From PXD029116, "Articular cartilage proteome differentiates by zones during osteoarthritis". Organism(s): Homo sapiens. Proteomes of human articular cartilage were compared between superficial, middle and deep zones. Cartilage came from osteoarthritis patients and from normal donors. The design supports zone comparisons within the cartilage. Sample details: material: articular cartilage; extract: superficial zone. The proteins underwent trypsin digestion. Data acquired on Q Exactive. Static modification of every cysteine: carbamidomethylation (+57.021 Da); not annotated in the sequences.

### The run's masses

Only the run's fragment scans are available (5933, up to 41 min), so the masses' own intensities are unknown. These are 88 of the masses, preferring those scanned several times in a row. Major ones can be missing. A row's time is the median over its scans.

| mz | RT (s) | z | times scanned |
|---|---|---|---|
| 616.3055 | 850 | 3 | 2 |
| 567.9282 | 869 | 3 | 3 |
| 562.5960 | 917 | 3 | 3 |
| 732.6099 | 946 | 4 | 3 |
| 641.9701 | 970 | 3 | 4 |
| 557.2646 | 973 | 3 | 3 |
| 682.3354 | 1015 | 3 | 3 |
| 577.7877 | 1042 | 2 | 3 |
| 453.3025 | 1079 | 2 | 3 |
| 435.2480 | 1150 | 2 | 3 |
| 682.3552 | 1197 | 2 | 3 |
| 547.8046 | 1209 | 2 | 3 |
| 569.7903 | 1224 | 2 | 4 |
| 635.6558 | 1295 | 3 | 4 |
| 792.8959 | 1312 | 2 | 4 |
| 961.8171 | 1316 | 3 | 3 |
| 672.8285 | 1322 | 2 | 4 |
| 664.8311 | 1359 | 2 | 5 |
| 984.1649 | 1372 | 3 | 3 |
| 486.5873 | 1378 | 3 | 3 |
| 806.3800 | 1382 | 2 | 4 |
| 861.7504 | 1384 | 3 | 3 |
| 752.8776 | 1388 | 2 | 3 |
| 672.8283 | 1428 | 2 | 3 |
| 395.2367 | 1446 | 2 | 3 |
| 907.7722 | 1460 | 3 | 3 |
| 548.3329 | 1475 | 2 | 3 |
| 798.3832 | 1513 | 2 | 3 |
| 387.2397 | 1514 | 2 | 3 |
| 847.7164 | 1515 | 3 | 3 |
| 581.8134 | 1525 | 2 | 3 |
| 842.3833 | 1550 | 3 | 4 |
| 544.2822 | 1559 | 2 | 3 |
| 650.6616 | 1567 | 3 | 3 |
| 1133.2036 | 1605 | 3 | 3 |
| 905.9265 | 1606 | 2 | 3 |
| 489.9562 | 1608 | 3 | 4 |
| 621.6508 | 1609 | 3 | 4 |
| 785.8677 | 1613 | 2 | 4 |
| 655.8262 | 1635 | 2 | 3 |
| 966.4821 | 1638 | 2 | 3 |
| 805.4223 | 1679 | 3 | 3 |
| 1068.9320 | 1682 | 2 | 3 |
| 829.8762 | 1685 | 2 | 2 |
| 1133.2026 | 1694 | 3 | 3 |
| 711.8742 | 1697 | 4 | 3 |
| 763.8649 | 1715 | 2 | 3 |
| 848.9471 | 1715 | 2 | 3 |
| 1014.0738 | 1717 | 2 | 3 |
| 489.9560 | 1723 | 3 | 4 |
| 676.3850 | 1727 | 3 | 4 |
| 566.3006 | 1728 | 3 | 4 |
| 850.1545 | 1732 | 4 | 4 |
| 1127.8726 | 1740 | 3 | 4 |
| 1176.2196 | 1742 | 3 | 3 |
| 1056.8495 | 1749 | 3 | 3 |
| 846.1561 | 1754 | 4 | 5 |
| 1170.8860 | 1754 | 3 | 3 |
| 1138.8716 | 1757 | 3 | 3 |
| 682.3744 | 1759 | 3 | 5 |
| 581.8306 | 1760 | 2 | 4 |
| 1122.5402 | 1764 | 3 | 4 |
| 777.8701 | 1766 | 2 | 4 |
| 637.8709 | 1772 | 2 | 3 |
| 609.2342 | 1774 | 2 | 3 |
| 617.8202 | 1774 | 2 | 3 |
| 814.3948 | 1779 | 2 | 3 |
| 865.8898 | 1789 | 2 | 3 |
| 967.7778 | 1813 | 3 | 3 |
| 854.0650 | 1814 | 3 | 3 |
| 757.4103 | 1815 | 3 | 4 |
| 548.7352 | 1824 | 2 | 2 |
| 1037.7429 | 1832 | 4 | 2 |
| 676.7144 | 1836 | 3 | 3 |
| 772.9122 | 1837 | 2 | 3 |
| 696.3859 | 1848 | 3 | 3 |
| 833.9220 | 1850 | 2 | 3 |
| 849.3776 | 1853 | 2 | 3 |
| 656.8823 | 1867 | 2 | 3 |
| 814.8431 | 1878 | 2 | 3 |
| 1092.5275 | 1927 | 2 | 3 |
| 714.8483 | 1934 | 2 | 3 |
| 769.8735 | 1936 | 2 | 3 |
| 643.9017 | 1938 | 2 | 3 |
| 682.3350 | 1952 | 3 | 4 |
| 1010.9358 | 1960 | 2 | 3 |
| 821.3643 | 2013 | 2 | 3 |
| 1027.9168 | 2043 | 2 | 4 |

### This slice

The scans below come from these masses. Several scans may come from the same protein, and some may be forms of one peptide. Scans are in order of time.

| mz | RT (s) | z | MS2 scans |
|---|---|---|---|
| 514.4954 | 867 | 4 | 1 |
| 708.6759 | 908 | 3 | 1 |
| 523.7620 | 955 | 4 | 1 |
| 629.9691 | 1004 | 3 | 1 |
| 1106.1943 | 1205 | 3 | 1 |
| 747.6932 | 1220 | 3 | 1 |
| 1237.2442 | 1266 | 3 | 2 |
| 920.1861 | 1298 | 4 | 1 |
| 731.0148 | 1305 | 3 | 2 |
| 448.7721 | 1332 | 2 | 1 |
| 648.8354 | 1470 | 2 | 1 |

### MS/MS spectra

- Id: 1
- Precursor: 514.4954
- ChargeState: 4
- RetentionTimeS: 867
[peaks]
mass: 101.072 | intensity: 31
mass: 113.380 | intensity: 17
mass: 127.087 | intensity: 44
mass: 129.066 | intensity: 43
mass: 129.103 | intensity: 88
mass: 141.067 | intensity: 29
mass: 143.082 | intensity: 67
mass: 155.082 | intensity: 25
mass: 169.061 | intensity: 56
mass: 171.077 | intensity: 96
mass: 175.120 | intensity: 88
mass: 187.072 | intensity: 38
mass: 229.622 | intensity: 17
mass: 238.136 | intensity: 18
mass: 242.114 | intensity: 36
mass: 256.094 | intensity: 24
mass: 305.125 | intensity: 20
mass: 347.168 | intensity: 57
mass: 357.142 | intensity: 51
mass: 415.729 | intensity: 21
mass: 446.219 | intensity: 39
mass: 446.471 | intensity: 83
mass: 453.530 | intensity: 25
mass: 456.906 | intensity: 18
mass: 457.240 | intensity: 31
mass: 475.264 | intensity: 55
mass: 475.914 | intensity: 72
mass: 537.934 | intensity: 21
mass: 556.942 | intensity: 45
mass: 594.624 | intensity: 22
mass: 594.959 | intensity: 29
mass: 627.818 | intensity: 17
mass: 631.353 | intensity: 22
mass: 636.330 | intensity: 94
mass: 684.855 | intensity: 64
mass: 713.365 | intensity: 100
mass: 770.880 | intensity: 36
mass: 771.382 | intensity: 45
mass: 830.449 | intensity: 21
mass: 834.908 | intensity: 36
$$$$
Best hit: EGSP(+15.99)GADGPP(+15.99)GRDGAAGVKGDR
Match probability: 0.75
Other contenders: something else (confidence 0.25)
Protein: Collagen alpha-1(II) chain (COL2A1, P02458), if the peptide is right
Assignments: 713.365 y15++ | 171.077 internal P(+15.99)G | 636.330 y13++ | 175.120 y1+ | 446.471 y19++++ isotope | 475.914 y15+++ | 143.082 internal AA | 684.855 y14++ | 347.168 y3+ | 169.061 b2-H2O+ | 475.264 y4+ | 357.142 internal P(+15.99)GAD | 556.942 y18+++ | 771.382 y16++ isotope | 127.087 internal GP-CO | 129.066 internal GA | 446.219 y19++++ | 187.072 b2+ | 770.880 y16++ | 242.114 internal P(+15.99)GA | 834.908 y18++ | 101.072 internal GA-CO | 594.959 y19+++ isotope | 155.082 internal GP | 256.094 b3-H2O+ | 631.353 y6+ | 594.624 y19+++ | 415.729 y9++ | 537.934 y17+++ | 830.449 y9+ | 456.906 y14+++ | 238.136 y4++ | 627.818 y13-NH3++ | 229.622 y4-NH3++

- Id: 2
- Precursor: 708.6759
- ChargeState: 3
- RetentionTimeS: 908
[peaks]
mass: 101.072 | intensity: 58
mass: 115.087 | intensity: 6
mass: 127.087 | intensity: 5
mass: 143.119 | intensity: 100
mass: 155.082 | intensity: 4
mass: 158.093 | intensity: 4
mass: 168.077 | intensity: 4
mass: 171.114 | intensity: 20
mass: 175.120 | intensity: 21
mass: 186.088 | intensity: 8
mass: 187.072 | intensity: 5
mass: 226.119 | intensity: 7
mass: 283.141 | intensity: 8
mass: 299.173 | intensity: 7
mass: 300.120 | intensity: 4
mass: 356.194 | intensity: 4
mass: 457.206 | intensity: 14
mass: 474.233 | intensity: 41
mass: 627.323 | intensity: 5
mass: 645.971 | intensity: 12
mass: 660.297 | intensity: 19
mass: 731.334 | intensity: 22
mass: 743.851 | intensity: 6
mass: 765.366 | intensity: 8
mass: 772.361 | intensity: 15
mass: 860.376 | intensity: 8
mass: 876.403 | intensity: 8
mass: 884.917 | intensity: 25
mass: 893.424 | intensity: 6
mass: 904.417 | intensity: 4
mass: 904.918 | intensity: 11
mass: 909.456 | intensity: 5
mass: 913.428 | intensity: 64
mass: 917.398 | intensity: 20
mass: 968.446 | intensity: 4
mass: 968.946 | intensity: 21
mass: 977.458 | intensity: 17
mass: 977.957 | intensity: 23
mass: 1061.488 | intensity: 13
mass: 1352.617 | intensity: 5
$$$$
Best hit: GIQGPQGP(+15.99)RGDKGEAGEP(+15.99)GER
Match probability: 0.45
Other contenders: something else (confidence 0.55)
Protein: Collagen alpha-1(II) chain (COL2A1, P02458), if the peptide is right
Assignments: 143.119 a2+ | 913.428 y18++ | 101.072 Q immonium | 474.233 y4+ | 884.917 y17++ | 977.957 y19++ isotope | 731.334 y7+ | 175.120 y1+ | 968.946 y19-NH3++ | 917.398 y9+ | 171.114 b2+ | 660.297 y6+ | 977.458 y19++ | 772.361 y15++ | 457.206 y4-NH3+ | 904.918 y18-NH3++ | 876.403 y17-NH3++ | 186.088 internal QG | 860.376 y8+ | 283.141 internal QGP | 299.173 b3+ | 226.119 internal PQ | 743.851 y14++ | 127.087 internal GP-CO | 187.072 internal GE | 627.323 internal P(+15.99)RGDKG | 300.120 internal GEP(+15.99) | 904.417 y18-H2O++ | 356.194 b4+ | 155.082 internal GP | 968.446 y19-H2O++ | 158.093 y1-NH3+

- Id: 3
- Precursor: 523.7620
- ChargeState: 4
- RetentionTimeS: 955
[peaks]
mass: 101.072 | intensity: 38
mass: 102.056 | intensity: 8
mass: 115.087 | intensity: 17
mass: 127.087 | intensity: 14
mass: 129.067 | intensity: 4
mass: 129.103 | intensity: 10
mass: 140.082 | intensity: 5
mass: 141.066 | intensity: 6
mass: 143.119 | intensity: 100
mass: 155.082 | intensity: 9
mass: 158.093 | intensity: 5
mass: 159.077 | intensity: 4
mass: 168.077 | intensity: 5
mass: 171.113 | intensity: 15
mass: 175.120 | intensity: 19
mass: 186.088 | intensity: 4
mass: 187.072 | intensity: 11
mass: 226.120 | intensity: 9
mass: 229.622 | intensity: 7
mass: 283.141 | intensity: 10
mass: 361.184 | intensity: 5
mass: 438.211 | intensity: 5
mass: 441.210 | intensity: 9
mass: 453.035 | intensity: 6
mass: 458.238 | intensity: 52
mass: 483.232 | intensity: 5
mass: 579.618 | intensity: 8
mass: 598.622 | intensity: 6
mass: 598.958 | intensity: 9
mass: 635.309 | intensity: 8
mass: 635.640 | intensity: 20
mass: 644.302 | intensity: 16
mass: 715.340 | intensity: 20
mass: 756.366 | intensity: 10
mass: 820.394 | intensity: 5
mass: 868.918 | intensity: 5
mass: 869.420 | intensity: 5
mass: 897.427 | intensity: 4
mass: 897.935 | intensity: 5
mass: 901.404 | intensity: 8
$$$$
Best hit: GIQGPQGPRGDKGEAGEPGER
Match probability: 0.99
Other contenders: none
Protein: Collagen alpha-1(II) chain (COL2A1, P02458)
Assignments: 143.119 a2+ | 458.238 y4+ | 101.072 Q immonium | 715.340 y7+ | 175.120 y1+ | 644.302 y6+ | 171.113 b2+ | 127.087 internal GP-CO | 187.072 internal GE | 283.141 internal QGP | 756.366 y15++ | 226.120 internal PQ | 441.210 y4-NH3+ | 598.958 y18+++ isotope | 155.082 internal GP | 102.056 E immonium | 901.404 y9+ | 579.618 y17+++ | 229.622 y4++ | 598.622 y18+++ | 869.420 y17++ isotope | 820.394 y16++ | 361.184 y3+ | 158.093 y1-NH3+ | 897.935 y18++ isotope | 868.918 y17++ | 129.067 internal AG | 897.427 y18++ | 159.077 internal GE-CO | 186.088 internal QG

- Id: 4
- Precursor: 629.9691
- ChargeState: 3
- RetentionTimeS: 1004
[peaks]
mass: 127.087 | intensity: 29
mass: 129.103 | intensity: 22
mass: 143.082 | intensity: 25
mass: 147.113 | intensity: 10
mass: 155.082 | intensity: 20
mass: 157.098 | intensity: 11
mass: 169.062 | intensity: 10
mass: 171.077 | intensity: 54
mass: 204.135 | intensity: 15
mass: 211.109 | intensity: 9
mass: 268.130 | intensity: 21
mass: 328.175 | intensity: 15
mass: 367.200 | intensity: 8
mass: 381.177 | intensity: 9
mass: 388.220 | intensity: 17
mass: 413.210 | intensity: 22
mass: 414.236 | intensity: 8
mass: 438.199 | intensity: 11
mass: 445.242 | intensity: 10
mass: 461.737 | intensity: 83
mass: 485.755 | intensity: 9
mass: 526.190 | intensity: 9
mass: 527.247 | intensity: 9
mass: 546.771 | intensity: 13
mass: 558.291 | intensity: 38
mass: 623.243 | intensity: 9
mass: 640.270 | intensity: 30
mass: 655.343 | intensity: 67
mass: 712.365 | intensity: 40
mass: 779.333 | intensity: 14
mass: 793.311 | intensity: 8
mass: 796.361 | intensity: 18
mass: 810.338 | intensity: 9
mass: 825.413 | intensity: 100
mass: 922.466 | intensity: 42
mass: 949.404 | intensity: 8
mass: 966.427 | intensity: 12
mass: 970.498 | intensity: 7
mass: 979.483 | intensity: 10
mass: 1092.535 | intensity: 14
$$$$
Best hit: VGPP(+15.99)GSNGNP(+15.99)GPP(+15.99)GPP(+15.99)GPSGK
Match probability: 0.65
Other contenders: something else (confidence 0.35)
Protein: Collagen alpha-1(II) chain (COL2A1, P02458), if the peptide is right
Assignments: 825.413 y9+ | 461.737 y10++ | 655.343 y7+ | 171.077 internal P(+15.99)G | 922.466 y10+ | 712.365 y8+ | 558.291 y6+ | 127.087 internal GP-CO | 143.082 internal P(+15.99)G-CO | 413.210 y9++ | 129.103 a2+ | 268.130 internal GPP(+15.99) | 155.082 internal GP | 796.361 b9+ | 388.220 y4+ | 328.175 y7++ | 204.135 y2+ | 779.333 b9-NH3+ | 1092.535 y12+ | 546.771 y12++ | 966.427 b11+ | 438.199 internal P(+15.99)GPP(+15.99)G | 157.098 b2+ | 979.483 y11+ | 445.242 y5+ | 147.113 y1+ | 211.109 internal PP(+15.99) | 381.177 internal P(+15.99)GPP(+15.99) | 367.200 b4+ | 949.404 b11-NH3+

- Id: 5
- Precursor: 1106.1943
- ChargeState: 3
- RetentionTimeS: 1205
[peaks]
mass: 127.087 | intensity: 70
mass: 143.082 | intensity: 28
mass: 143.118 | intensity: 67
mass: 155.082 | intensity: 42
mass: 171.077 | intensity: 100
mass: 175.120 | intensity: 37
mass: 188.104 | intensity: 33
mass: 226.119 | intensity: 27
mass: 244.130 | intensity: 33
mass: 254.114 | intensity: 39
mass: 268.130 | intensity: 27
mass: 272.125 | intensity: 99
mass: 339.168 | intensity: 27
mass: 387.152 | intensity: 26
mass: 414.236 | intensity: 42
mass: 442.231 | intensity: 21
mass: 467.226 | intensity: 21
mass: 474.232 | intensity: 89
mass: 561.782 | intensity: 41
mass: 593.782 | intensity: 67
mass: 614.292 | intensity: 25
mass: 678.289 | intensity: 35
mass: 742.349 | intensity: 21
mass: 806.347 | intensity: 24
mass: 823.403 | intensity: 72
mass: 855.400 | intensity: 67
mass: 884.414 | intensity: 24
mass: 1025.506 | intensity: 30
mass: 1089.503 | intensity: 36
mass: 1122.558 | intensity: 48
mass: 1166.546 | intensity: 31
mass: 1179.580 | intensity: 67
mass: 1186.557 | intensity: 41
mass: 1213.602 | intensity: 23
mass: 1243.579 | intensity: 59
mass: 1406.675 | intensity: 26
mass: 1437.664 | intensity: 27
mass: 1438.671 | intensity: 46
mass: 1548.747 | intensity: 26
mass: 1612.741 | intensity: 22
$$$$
Best hit: GLP(+15.99)GTP(+15.99)GTDGPKGASGPAGPP(+15.99)GAQGPP(+15.99)GLQGM(+15.99)P(+15.99)GER
Match probability: 0.30
Other contenders: something else (confidence 0.70)
Protein: Collagen alpha-1(II) chain (COL2A1, P02458), if the peptide is right
Assignments: 272.125 internal P(+15.99)GT | 474.232 y4+ | 823.403 y17-CH4SO++ | 855.400 y17++ | 143.118 a2+ | 1179.580 y12-CH4SO+ | 593.782 y11++ | 1243.579 y12+ | 1122.558 y11-CH4SO+ | 414.236 a5+ | 561.782 y11-CH4SO++ | 1186.557 y11+ | 254.114 internal P(+15.99)GT-H2O | 175.120 y1+ | 1089.503 y10+ | 678.289 y6+ | 1025.506 y10-CH4SO+ | 268.130 internal GPP(+15.99) | 339.168 internal AGPP(+15.99) | 226.119 internal GPA | 1548.747 y16-CH4SO+ | 387.152 internal P(+15.99)GTD | 614.292 y6-CH4SO+ | 806.347 y7+ | 1612.741 y16+ | 742.349 y7-CH4SO+ | 467.226 internal PP(+15.99)GAQ | 442.231 b5+

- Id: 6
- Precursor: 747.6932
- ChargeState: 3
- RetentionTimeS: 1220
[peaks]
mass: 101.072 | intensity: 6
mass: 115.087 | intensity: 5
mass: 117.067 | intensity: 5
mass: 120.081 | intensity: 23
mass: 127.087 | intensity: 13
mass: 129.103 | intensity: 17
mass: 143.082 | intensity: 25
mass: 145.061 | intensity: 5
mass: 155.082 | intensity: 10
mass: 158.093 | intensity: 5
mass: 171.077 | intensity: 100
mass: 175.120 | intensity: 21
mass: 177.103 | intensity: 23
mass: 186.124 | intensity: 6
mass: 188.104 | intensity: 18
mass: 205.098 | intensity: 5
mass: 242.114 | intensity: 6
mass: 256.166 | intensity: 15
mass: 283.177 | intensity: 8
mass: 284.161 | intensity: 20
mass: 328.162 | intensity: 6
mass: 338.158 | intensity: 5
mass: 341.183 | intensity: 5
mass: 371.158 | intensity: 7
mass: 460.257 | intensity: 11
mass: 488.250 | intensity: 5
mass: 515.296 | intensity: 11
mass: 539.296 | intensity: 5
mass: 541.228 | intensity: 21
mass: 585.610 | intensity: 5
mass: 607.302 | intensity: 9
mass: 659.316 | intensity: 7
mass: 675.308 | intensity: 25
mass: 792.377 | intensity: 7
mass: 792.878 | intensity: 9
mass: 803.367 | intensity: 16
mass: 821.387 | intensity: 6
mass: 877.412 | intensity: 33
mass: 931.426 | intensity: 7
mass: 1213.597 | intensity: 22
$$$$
Best hit: GFP(+15.99)GLP(+15.99)GPSGEPGKQGAP(+15.99)GASGDR
Match probability: 0.40
Other contenders: something else (confidence 0.60)
Protein: Collagen alpha-1(II) chain (COL2A1, P02458), if the peptide is right
Assignments: 877.412 y19++ | 675.308 y7+ | 177.103 a2+ | 120.081 F immonium | 1213.597 y13+ | 175.120 y1+ | 541.228 internal P(+15.99)GPSGE | 284.161 internal P(+15.99)GL | 803.367 y9+ | 460.257 a5+ | 792.878 y17++ isotope | 607.302 y13++ | 283.177 internal PGK | 931.426 y10+ | 792.377 y17++ | 371.158 internal PSGE | 242.114 internal GPS | 101.072 Q immonium | 338.158 y7++ | 539.296 internal PGKQGA | 341.183 internal GLP(+15.99)G | 158.093 y1-NH3+ | 488.250 b5+ | 205.098 b2+

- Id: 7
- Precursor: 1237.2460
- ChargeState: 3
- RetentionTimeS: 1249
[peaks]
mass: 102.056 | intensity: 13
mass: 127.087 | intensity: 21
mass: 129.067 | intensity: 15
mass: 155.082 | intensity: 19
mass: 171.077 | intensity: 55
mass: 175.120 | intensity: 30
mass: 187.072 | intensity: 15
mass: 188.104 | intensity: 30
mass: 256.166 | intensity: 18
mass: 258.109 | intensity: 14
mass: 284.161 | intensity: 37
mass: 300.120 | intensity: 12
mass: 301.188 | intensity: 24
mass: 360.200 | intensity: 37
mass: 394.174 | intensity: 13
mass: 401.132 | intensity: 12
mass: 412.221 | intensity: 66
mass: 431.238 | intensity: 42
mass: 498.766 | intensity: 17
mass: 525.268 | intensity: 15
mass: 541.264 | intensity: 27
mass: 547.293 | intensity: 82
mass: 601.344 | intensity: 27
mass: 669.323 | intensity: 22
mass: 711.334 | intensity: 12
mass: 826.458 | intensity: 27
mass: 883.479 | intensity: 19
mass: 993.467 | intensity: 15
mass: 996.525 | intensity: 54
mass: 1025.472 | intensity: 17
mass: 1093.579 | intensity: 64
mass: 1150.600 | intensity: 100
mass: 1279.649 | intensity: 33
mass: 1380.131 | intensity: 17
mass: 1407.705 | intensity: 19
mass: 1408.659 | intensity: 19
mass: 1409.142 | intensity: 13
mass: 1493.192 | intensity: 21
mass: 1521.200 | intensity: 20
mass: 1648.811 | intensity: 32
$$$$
Best hit: AGEP(+15.99)GLQGPAGPP(+15.99)GEKGEP(+15.99)GDDGPSGAEGPP(+15.99)GPQGLAGQR
Match probability: 0.35
Other contenders: something else (confidence 0.65)
Protein: Collagen alpha-1(II) chain (COL2A1, P02458), if the peptide is right
Assignments: 1150.600 y12+ | 547.293 y11++ | 412.221 internal P(+15.99)GLQ | 1093.579 y11+ | 171.077 internal P(+15.99)G | 996.525 y10+ | 431.238 y4+ | 360.200 y3+ | 284.161 internal P(+15.99)GL | 1279.649 y13+ | 1648.811 y18+ | 175.120 y1+ | 601.344 y6+ | 826.458 y8+ | 541.264 b6+ | 669.323 b7+ | 127.087 internal GP-CO | 1521.200 y33++ | 155.082 internal GP | 1407.705 y15+ | 883.479 y9+ | 1380.131 y29++ | 498.766 y10++ | 187.072 internal GE | 525.268 internal PP(+15.99)GEK | 129.067 b2+ | 258.109 b3+ | 102.056 E immonium | 401.132 internal P(+15.99)GDD | 300.120 internal GEP(+15.99)

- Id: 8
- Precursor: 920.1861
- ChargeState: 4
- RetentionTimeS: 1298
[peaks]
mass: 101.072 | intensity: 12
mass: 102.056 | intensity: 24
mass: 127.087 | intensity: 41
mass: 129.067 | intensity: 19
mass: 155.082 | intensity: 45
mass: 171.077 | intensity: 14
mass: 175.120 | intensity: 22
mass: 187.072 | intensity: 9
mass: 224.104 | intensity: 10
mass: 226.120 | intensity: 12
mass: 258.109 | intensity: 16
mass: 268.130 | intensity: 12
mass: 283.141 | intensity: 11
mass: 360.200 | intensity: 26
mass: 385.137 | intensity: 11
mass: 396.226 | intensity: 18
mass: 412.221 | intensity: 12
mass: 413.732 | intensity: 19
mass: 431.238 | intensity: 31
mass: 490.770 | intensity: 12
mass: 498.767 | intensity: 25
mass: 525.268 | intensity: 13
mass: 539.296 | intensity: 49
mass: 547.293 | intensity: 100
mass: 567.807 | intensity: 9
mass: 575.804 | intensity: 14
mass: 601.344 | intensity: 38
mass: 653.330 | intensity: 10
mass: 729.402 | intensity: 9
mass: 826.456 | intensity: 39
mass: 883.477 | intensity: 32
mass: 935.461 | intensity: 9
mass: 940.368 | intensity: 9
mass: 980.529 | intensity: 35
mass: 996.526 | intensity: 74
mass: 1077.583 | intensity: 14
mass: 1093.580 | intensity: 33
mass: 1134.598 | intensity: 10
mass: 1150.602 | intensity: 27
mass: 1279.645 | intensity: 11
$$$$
Best hit: AGEPGLQGPAGPP(+15.99)GEKGEPGDDGPSGAEGPP(+15.99)GPQGLAGQR
Match probability: 0.15
Other contenders: AGEPGLQGPAGPPGEKGEP(+15.99)GDDGPSGAEGPP(+15.99)GPQGLAGQR (confidence 0.15); something else (confidence 0.70)
Protein: Collagen alpha-1(II) chain (COL2A1, P02458), if the peptide is right
Assignments for the leading candidate: 547.293 y11++ | 996.526 y10+ | 155.082 internal PG | 127.087 internal PG-CO | 826.456 y8+ | 601.344 y6+ | 1093.580 y11+ | 883.477 y9+ | 431.238 y4+ | 1150.602 y12+ | 360.200 y3+ | 498.767 y10++ | 102.056 E immonium | 175.120 y1+ | 413.732 y8++ | 129.067 b2+ | 396.226 internal PGLQ | 258.109 b3+ | 171.077 internal P(+15.99)G | 575.804 y12++ | 525.268 b6+ | 412.221 internal KGEP | 268.130 internal GPP(+15.99) | 101.072 a2+ | 226.120 internal PQ | 1279.645 y13+ | 385.137 internal PGDD | 283.141 internal QGP | 653.330 b7+ | 187.072 internal GE | 729.402 y7+ | 935.461 b11+

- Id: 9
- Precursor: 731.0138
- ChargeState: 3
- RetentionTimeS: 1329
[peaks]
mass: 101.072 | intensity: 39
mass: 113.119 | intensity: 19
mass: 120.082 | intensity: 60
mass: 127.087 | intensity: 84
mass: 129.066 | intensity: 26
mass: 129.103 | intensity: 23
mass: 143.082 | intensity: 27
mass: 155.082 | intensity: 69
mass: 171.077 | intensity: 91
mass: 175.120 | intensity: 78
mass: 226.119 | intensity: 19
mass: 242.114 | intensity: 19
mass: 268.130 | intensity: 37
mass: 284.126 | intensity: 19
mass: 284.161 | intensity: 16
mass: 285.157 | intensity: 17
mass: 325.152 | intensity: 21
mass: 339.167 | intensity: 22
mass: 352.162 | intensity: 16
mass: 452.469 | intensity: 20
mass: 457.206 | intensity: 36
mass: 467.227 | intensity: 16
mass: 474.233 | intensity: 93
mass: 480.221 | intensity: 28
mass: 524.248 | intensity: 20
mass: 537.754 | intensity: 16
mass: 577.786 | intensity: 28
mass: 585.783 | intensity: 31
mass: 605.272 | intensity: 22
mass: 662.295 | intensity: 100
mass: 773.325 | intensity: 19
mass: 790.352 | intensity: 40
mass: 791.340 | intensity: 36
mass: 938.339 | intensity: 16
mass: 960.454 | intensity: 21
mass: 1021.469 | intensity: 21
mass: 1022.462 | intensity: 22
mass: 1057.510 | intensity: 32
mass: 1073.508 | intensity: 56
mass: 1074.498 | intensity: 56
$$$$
Best hit: GASGPAGPP(+15.99)GAQGPP(+15.99)GLQGMP(+15.99)GER
Match probability: 0.35
Other contenders: something else (confidence 0.65)
Protein: Collagen alpha-1(II) chain (COL2A1, P02458), if the peptide is right
Assignments: 662.295 y6+ | 474.233 y4+ | 171.077 internal P(+15.99)G | 127.087 internal GP-CO | 175.120 y1+ | 155.082 internal GP | 1073.508 y10+ | 790.352 y7+ | 101.072 a2+ | 268.130 internal GPP(+15.99) | 457.206 y4-NH3+ | 585.783 y11++ | 480.221 b7-H2O+ | 143.082 internal P(+15.99)G-CO | 129.066 b2+ | 605.272 y5+ | 339.167 internal AGPP(+15.99) | 325.152 internal GPP(+15.99)G | 960.454 y9+ | 1021.469 b13+ | 524.248 internal PP(+15.99)GAQG | 242.114 internal SGP | 226.119 internal GPA | 773.325 y7-NH3+ | 467.227 internal PP(+15.99)GAQ | 352.162 b5-H2O+ | 284.161 internal P(+15.99)GL

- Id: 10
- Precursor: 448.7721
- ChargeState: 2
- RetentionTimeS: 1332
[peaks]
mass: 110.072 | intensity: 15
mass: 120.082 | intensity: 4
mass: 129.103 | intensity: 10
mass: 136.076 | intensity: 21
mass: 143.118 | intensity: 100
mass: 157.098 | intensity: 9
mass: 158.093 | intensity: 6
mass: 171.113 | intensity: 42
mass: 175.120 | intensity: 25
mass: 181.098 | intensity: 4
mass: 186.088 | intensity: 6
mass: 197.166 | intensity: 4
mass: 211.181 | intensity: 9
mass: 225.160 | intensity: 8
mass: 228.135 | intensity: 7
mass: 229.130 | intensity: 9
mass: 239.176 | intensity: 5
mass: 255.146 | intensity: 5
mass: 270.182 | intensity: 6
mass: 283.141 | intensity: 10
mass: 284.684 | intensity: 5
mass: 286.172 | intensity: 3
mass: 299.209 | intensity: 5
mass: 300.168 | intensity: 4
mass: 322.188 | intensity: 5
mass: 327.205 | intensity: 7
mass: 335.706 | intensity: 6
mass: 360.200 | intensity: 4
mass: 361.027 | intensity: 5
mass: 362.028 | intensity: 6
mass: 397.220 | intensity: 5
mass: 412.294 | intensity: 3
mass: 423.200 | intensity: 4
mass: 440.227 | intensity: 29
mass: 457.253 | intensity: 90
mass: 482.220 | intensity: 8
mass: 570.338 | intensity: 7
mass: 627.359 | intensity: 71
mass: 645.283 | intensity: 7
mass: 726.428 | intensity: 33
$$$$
Best hit: GIVGLPGQR
Match probability: 0.99
Other contenders: none
Protein: Collagen alpha-1(II) chain (COL2A1, P02458) (or a close relative)
Assignments: 143.118 a2+ | 457.253 y4+ | 627.359 y6+ | 171.113 b2+ | 726.428 y7+ | 440.227 y4-NH3+ | 175.120 y1+ | 129.103 internal VG-CO | 283.141 internal PGQ | 229.130 y4++ | 157.098 internal VG | 570.338 y5+ | 327.205 b4+ | 270.182 b3+ | 186.088 internal GQ | 158.093 y1-NH3+ | 299.209 a4+ | 360.200 y3+

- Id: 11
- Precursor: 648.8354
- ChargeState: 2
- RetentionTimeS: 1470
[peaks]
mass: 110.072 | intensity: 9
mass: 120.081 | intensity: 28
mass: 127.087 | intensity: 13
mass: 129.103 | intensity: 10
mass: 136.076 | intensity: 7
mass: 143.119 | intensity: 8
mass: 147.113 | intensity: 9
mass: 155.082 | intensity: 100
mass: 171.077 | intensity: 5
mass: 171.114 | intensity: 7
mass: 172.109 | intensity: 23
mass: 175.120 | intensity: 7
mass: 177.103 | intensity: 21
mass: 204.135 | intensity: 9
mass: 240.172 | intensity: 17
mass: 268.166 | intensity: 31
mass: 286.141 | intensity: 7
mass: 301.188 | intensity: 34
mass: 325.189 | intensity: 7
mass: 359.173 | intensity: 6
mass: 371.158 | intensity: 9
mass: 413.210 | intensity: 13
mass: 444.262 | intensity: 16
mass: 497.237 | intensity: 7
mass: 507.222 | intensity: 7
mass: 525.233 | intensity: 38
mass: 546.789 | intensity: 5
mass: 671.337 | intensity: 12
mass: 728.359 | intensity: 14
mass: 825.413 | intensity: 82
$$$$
Best hit: GFPGLPGPSGEPGK
Match probability: 0.99
Other contenders: none
Protein: Collagen alpha-1(II) chain (COL2A1, P02458) (or a close relative)
Assignments: 155.082 internal PG | 825.413 y9+ | 525.233 internal PGPSGE | 301.188 y3+ | 268.166 internal PGL | 120.081 F immonium | 177.103 a2+ | 728.359 y8+ | 127.087 internal PG-CO | 413.210 y9++ | 671.337 y7+ | 129.103 y1-H2O+ | 204.135 y2+ | 371.158 internal PSGE | 147.113 y1+ | 143.119 internal GL-CO | 325.189 internal GLPG | 171.114 internal GL | 359.173 b4+ | 546.789 y12++

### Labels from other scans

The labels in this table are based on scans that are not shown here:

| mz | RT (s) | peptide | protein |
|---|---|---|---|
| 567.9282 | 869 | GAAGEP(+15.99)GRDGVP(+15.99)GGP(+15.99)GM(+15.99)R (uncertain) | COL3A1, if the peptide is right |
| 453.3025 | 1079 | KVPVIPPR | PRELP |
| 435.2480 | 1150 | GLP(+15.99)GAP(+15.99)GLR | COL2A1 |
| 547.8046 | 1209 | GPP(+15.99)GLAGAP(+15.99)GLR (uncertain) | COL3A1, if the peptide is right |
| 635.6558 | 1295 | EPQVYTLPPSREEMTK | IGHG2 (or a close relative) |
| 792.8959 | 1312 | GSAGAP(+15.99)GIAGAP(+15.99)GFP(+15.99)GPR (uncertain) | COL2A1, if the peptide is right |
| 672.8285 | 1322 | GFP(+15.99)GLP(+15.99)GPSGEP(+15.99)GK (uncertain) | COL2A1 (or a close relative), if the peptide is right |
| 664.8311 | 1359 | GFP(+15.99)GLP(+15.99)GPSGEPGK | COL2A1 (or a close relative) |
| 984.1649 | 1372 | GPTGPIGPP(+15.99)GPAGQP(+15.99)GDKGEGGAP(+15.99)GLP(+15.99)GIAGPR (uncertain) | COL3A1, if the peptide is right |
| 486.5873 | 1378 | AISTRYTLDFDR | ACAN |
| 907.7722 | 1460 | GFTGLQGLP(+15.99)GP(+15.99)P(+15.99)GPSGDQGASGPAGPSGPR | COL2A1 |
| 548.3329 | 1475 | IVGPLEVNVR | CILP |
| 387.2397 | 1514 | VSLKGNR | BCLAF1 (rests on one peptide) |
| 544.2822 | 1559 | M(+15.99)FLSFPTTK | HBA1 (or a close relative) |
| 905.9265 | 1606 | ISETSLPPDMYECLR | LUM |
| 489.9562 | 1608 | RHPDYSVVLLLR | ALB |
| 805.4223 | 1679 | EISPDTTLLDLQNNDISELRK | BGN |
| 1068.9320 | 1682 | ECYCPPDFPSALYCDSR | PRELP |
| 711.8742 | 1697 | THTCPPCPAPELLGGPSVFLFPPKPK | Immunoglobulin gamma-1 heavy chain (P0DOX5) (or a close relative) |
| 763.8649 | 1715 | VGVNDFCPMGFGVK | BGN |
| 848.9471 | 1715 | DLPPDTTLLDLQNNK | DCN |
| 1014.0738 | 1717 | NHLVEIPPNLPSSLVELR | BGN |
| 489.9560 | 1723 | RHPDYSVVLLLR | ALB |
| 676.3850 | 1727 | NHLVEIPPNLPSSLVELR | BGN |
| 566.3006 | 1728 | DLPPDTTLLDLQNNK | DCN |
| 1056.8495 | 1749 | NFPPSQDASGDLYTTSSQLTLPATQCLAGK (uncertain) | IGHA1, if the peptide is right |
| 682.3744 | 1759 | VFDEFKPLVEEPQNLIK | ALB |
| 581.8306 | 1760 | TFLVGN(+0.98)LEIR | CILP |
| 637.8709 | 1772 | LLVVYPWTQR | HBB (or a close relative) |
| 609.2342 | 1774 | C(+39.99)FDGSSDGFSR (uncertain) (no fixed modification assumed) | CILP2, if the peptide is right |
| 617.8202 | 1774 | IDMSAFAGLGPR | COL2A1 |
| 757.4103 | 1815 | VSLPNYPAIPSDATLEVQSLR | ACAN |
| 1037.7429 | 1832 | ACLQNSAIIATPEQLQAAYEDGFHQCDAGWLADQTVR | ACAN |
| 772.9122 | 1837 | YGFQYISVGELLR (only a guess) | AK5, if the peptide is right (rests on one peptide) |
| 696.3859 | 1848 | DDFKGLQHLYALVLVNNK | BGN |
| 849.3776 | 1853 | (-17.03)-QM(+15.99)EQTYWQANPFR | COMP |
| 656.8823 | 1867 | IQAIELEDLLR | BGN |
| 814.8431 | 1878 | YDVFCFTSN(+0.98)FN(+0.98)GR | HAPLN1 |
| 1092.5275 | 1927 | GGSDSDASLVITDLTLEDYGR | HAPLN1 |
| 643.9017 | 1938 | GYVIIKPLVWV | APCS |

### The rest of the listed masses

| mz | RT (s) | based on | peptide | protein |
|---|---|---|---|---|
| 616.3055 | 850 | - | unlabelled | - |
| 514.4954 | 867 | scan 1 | EGSP(+15.99)GADGPP(+15.99)GRDGAAGVKGDR (uncertain) | COL2A1, if the peptide is right |
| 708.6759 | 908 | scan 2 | GIQGPQGP(+15.99)RGDKGEAGEP(+15.99)GER (only a guess) | COL2A1, if the peptide is right |
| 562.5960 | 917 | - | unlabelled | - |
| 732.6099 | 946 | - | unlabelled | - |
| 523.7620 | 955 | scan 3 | GIQGPQGPRGDKGEAGEPGER | COL2A1 |
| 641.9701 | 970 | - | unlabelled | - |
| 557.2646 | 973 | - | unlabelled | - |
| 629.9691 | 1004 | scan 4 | VGPP(+15.99)GSNGNP(+15.99)GPP(+15.99)GPP(+15.99)GPSGK (uncertain) | COL2A1, if the peptide is right |
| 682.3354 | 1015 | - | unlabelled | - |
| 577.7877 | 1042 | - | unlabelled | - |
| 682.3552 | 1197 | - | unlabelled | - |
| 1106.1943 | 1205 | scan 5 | GLP(+15.99)GTP(+15.99)GTDGPKGASGPAGPP(+15.99)GAQGPP(+15.99)GLQGM(+15.99)P(+15.99)GER (only a guess) | COL2A1, if the peptide is right |
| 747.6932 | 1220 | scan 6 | GFP(+15.99)GLP(+15.99)GPSGEPGKQGAP(+15.99)GASGDR (only a guess) | COL2A1, if the peptide is right |
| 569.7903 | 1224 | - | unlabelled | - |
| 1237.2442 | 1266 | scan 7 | AGEP(+15.99)GLQGPAGPP(+15.99)GEKGEP(+15.99)GDDGPSGAEGPP(+15.99)GPQGLAGQR (only a guess) | COL2A1, if the peptide is right |
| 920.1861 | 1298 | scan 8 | AGEPGLQGPAGPP(+15.99)GEKGEPGDDGPSGAEGPP(+15.99)GPQGLAGQR (only a guess) | COL2A1, if the peptide is right |
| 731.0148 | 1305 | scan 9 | GASGPAGPP(+15.99)GAQGPP(+15.99)GLQGMP(+15.99)GER (only a guess) | COL2A1, if the peptide is right |
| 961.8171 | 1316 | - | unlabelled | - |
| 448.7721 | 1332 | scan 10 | GIVGLPGQR | COL2A1 (or a close relative) |
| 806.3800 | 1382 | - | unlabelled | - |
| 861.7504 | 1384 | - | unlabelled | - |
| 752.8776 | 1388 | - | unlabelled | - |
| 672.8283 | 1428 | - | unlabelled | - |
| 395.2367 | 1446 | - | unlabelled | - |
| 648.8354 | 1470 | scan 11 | GFPGLPGPSGEPGK | COL2A1 (or a close relative) |
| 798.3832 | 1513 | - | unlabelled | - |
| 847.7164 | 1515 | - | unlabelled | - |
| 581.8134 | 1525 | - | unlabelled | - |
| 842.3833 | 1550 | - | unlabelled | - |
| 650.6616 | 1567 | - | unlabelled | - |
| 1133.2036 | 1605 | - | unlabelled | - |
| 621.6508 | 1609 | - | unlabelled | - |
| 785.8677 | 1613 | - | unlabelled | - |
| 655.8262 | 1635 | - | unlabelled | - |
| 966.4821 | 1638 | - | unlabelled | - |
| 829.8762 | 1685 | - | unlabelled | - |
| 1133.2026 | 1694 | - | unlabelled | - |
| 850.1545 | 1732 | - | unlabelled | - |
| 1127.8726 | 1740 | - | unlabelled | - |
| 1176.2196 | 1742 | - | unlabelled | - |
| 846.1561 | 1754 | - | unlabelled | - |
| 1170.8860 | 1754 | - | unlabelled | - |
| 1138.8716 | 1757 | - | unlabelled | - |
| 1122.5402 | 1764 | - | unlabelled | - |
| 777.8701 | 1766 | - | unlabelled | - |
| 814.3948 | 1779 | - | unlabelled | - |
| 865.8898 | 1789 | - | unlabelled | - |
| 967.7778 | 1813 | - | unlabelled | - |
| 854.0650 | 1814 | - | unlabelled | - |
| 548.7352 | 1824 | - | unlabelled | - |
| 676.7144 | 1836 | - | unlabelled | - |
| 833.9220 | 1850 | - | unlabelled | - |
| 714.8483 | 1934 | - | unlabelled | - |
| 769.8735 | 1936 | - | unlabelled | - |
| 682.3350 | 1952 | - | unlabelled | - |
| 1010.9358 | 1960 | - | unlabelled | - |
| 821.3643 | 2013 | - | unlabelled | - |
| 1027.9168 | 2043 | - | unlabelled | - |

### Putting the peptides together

- Scans 3, 10 and 11: 3 peptides of Collagen alpha-1(II) chain (COL2A1, P02458). These scans cover residues 981-989, 993-1006 and 1107-1127 of its 1487 residues. 2 of the peptides could also come from a close relative. Scans 1, 2, 4, 5, 6, 7, 8 and 9 may belong here too.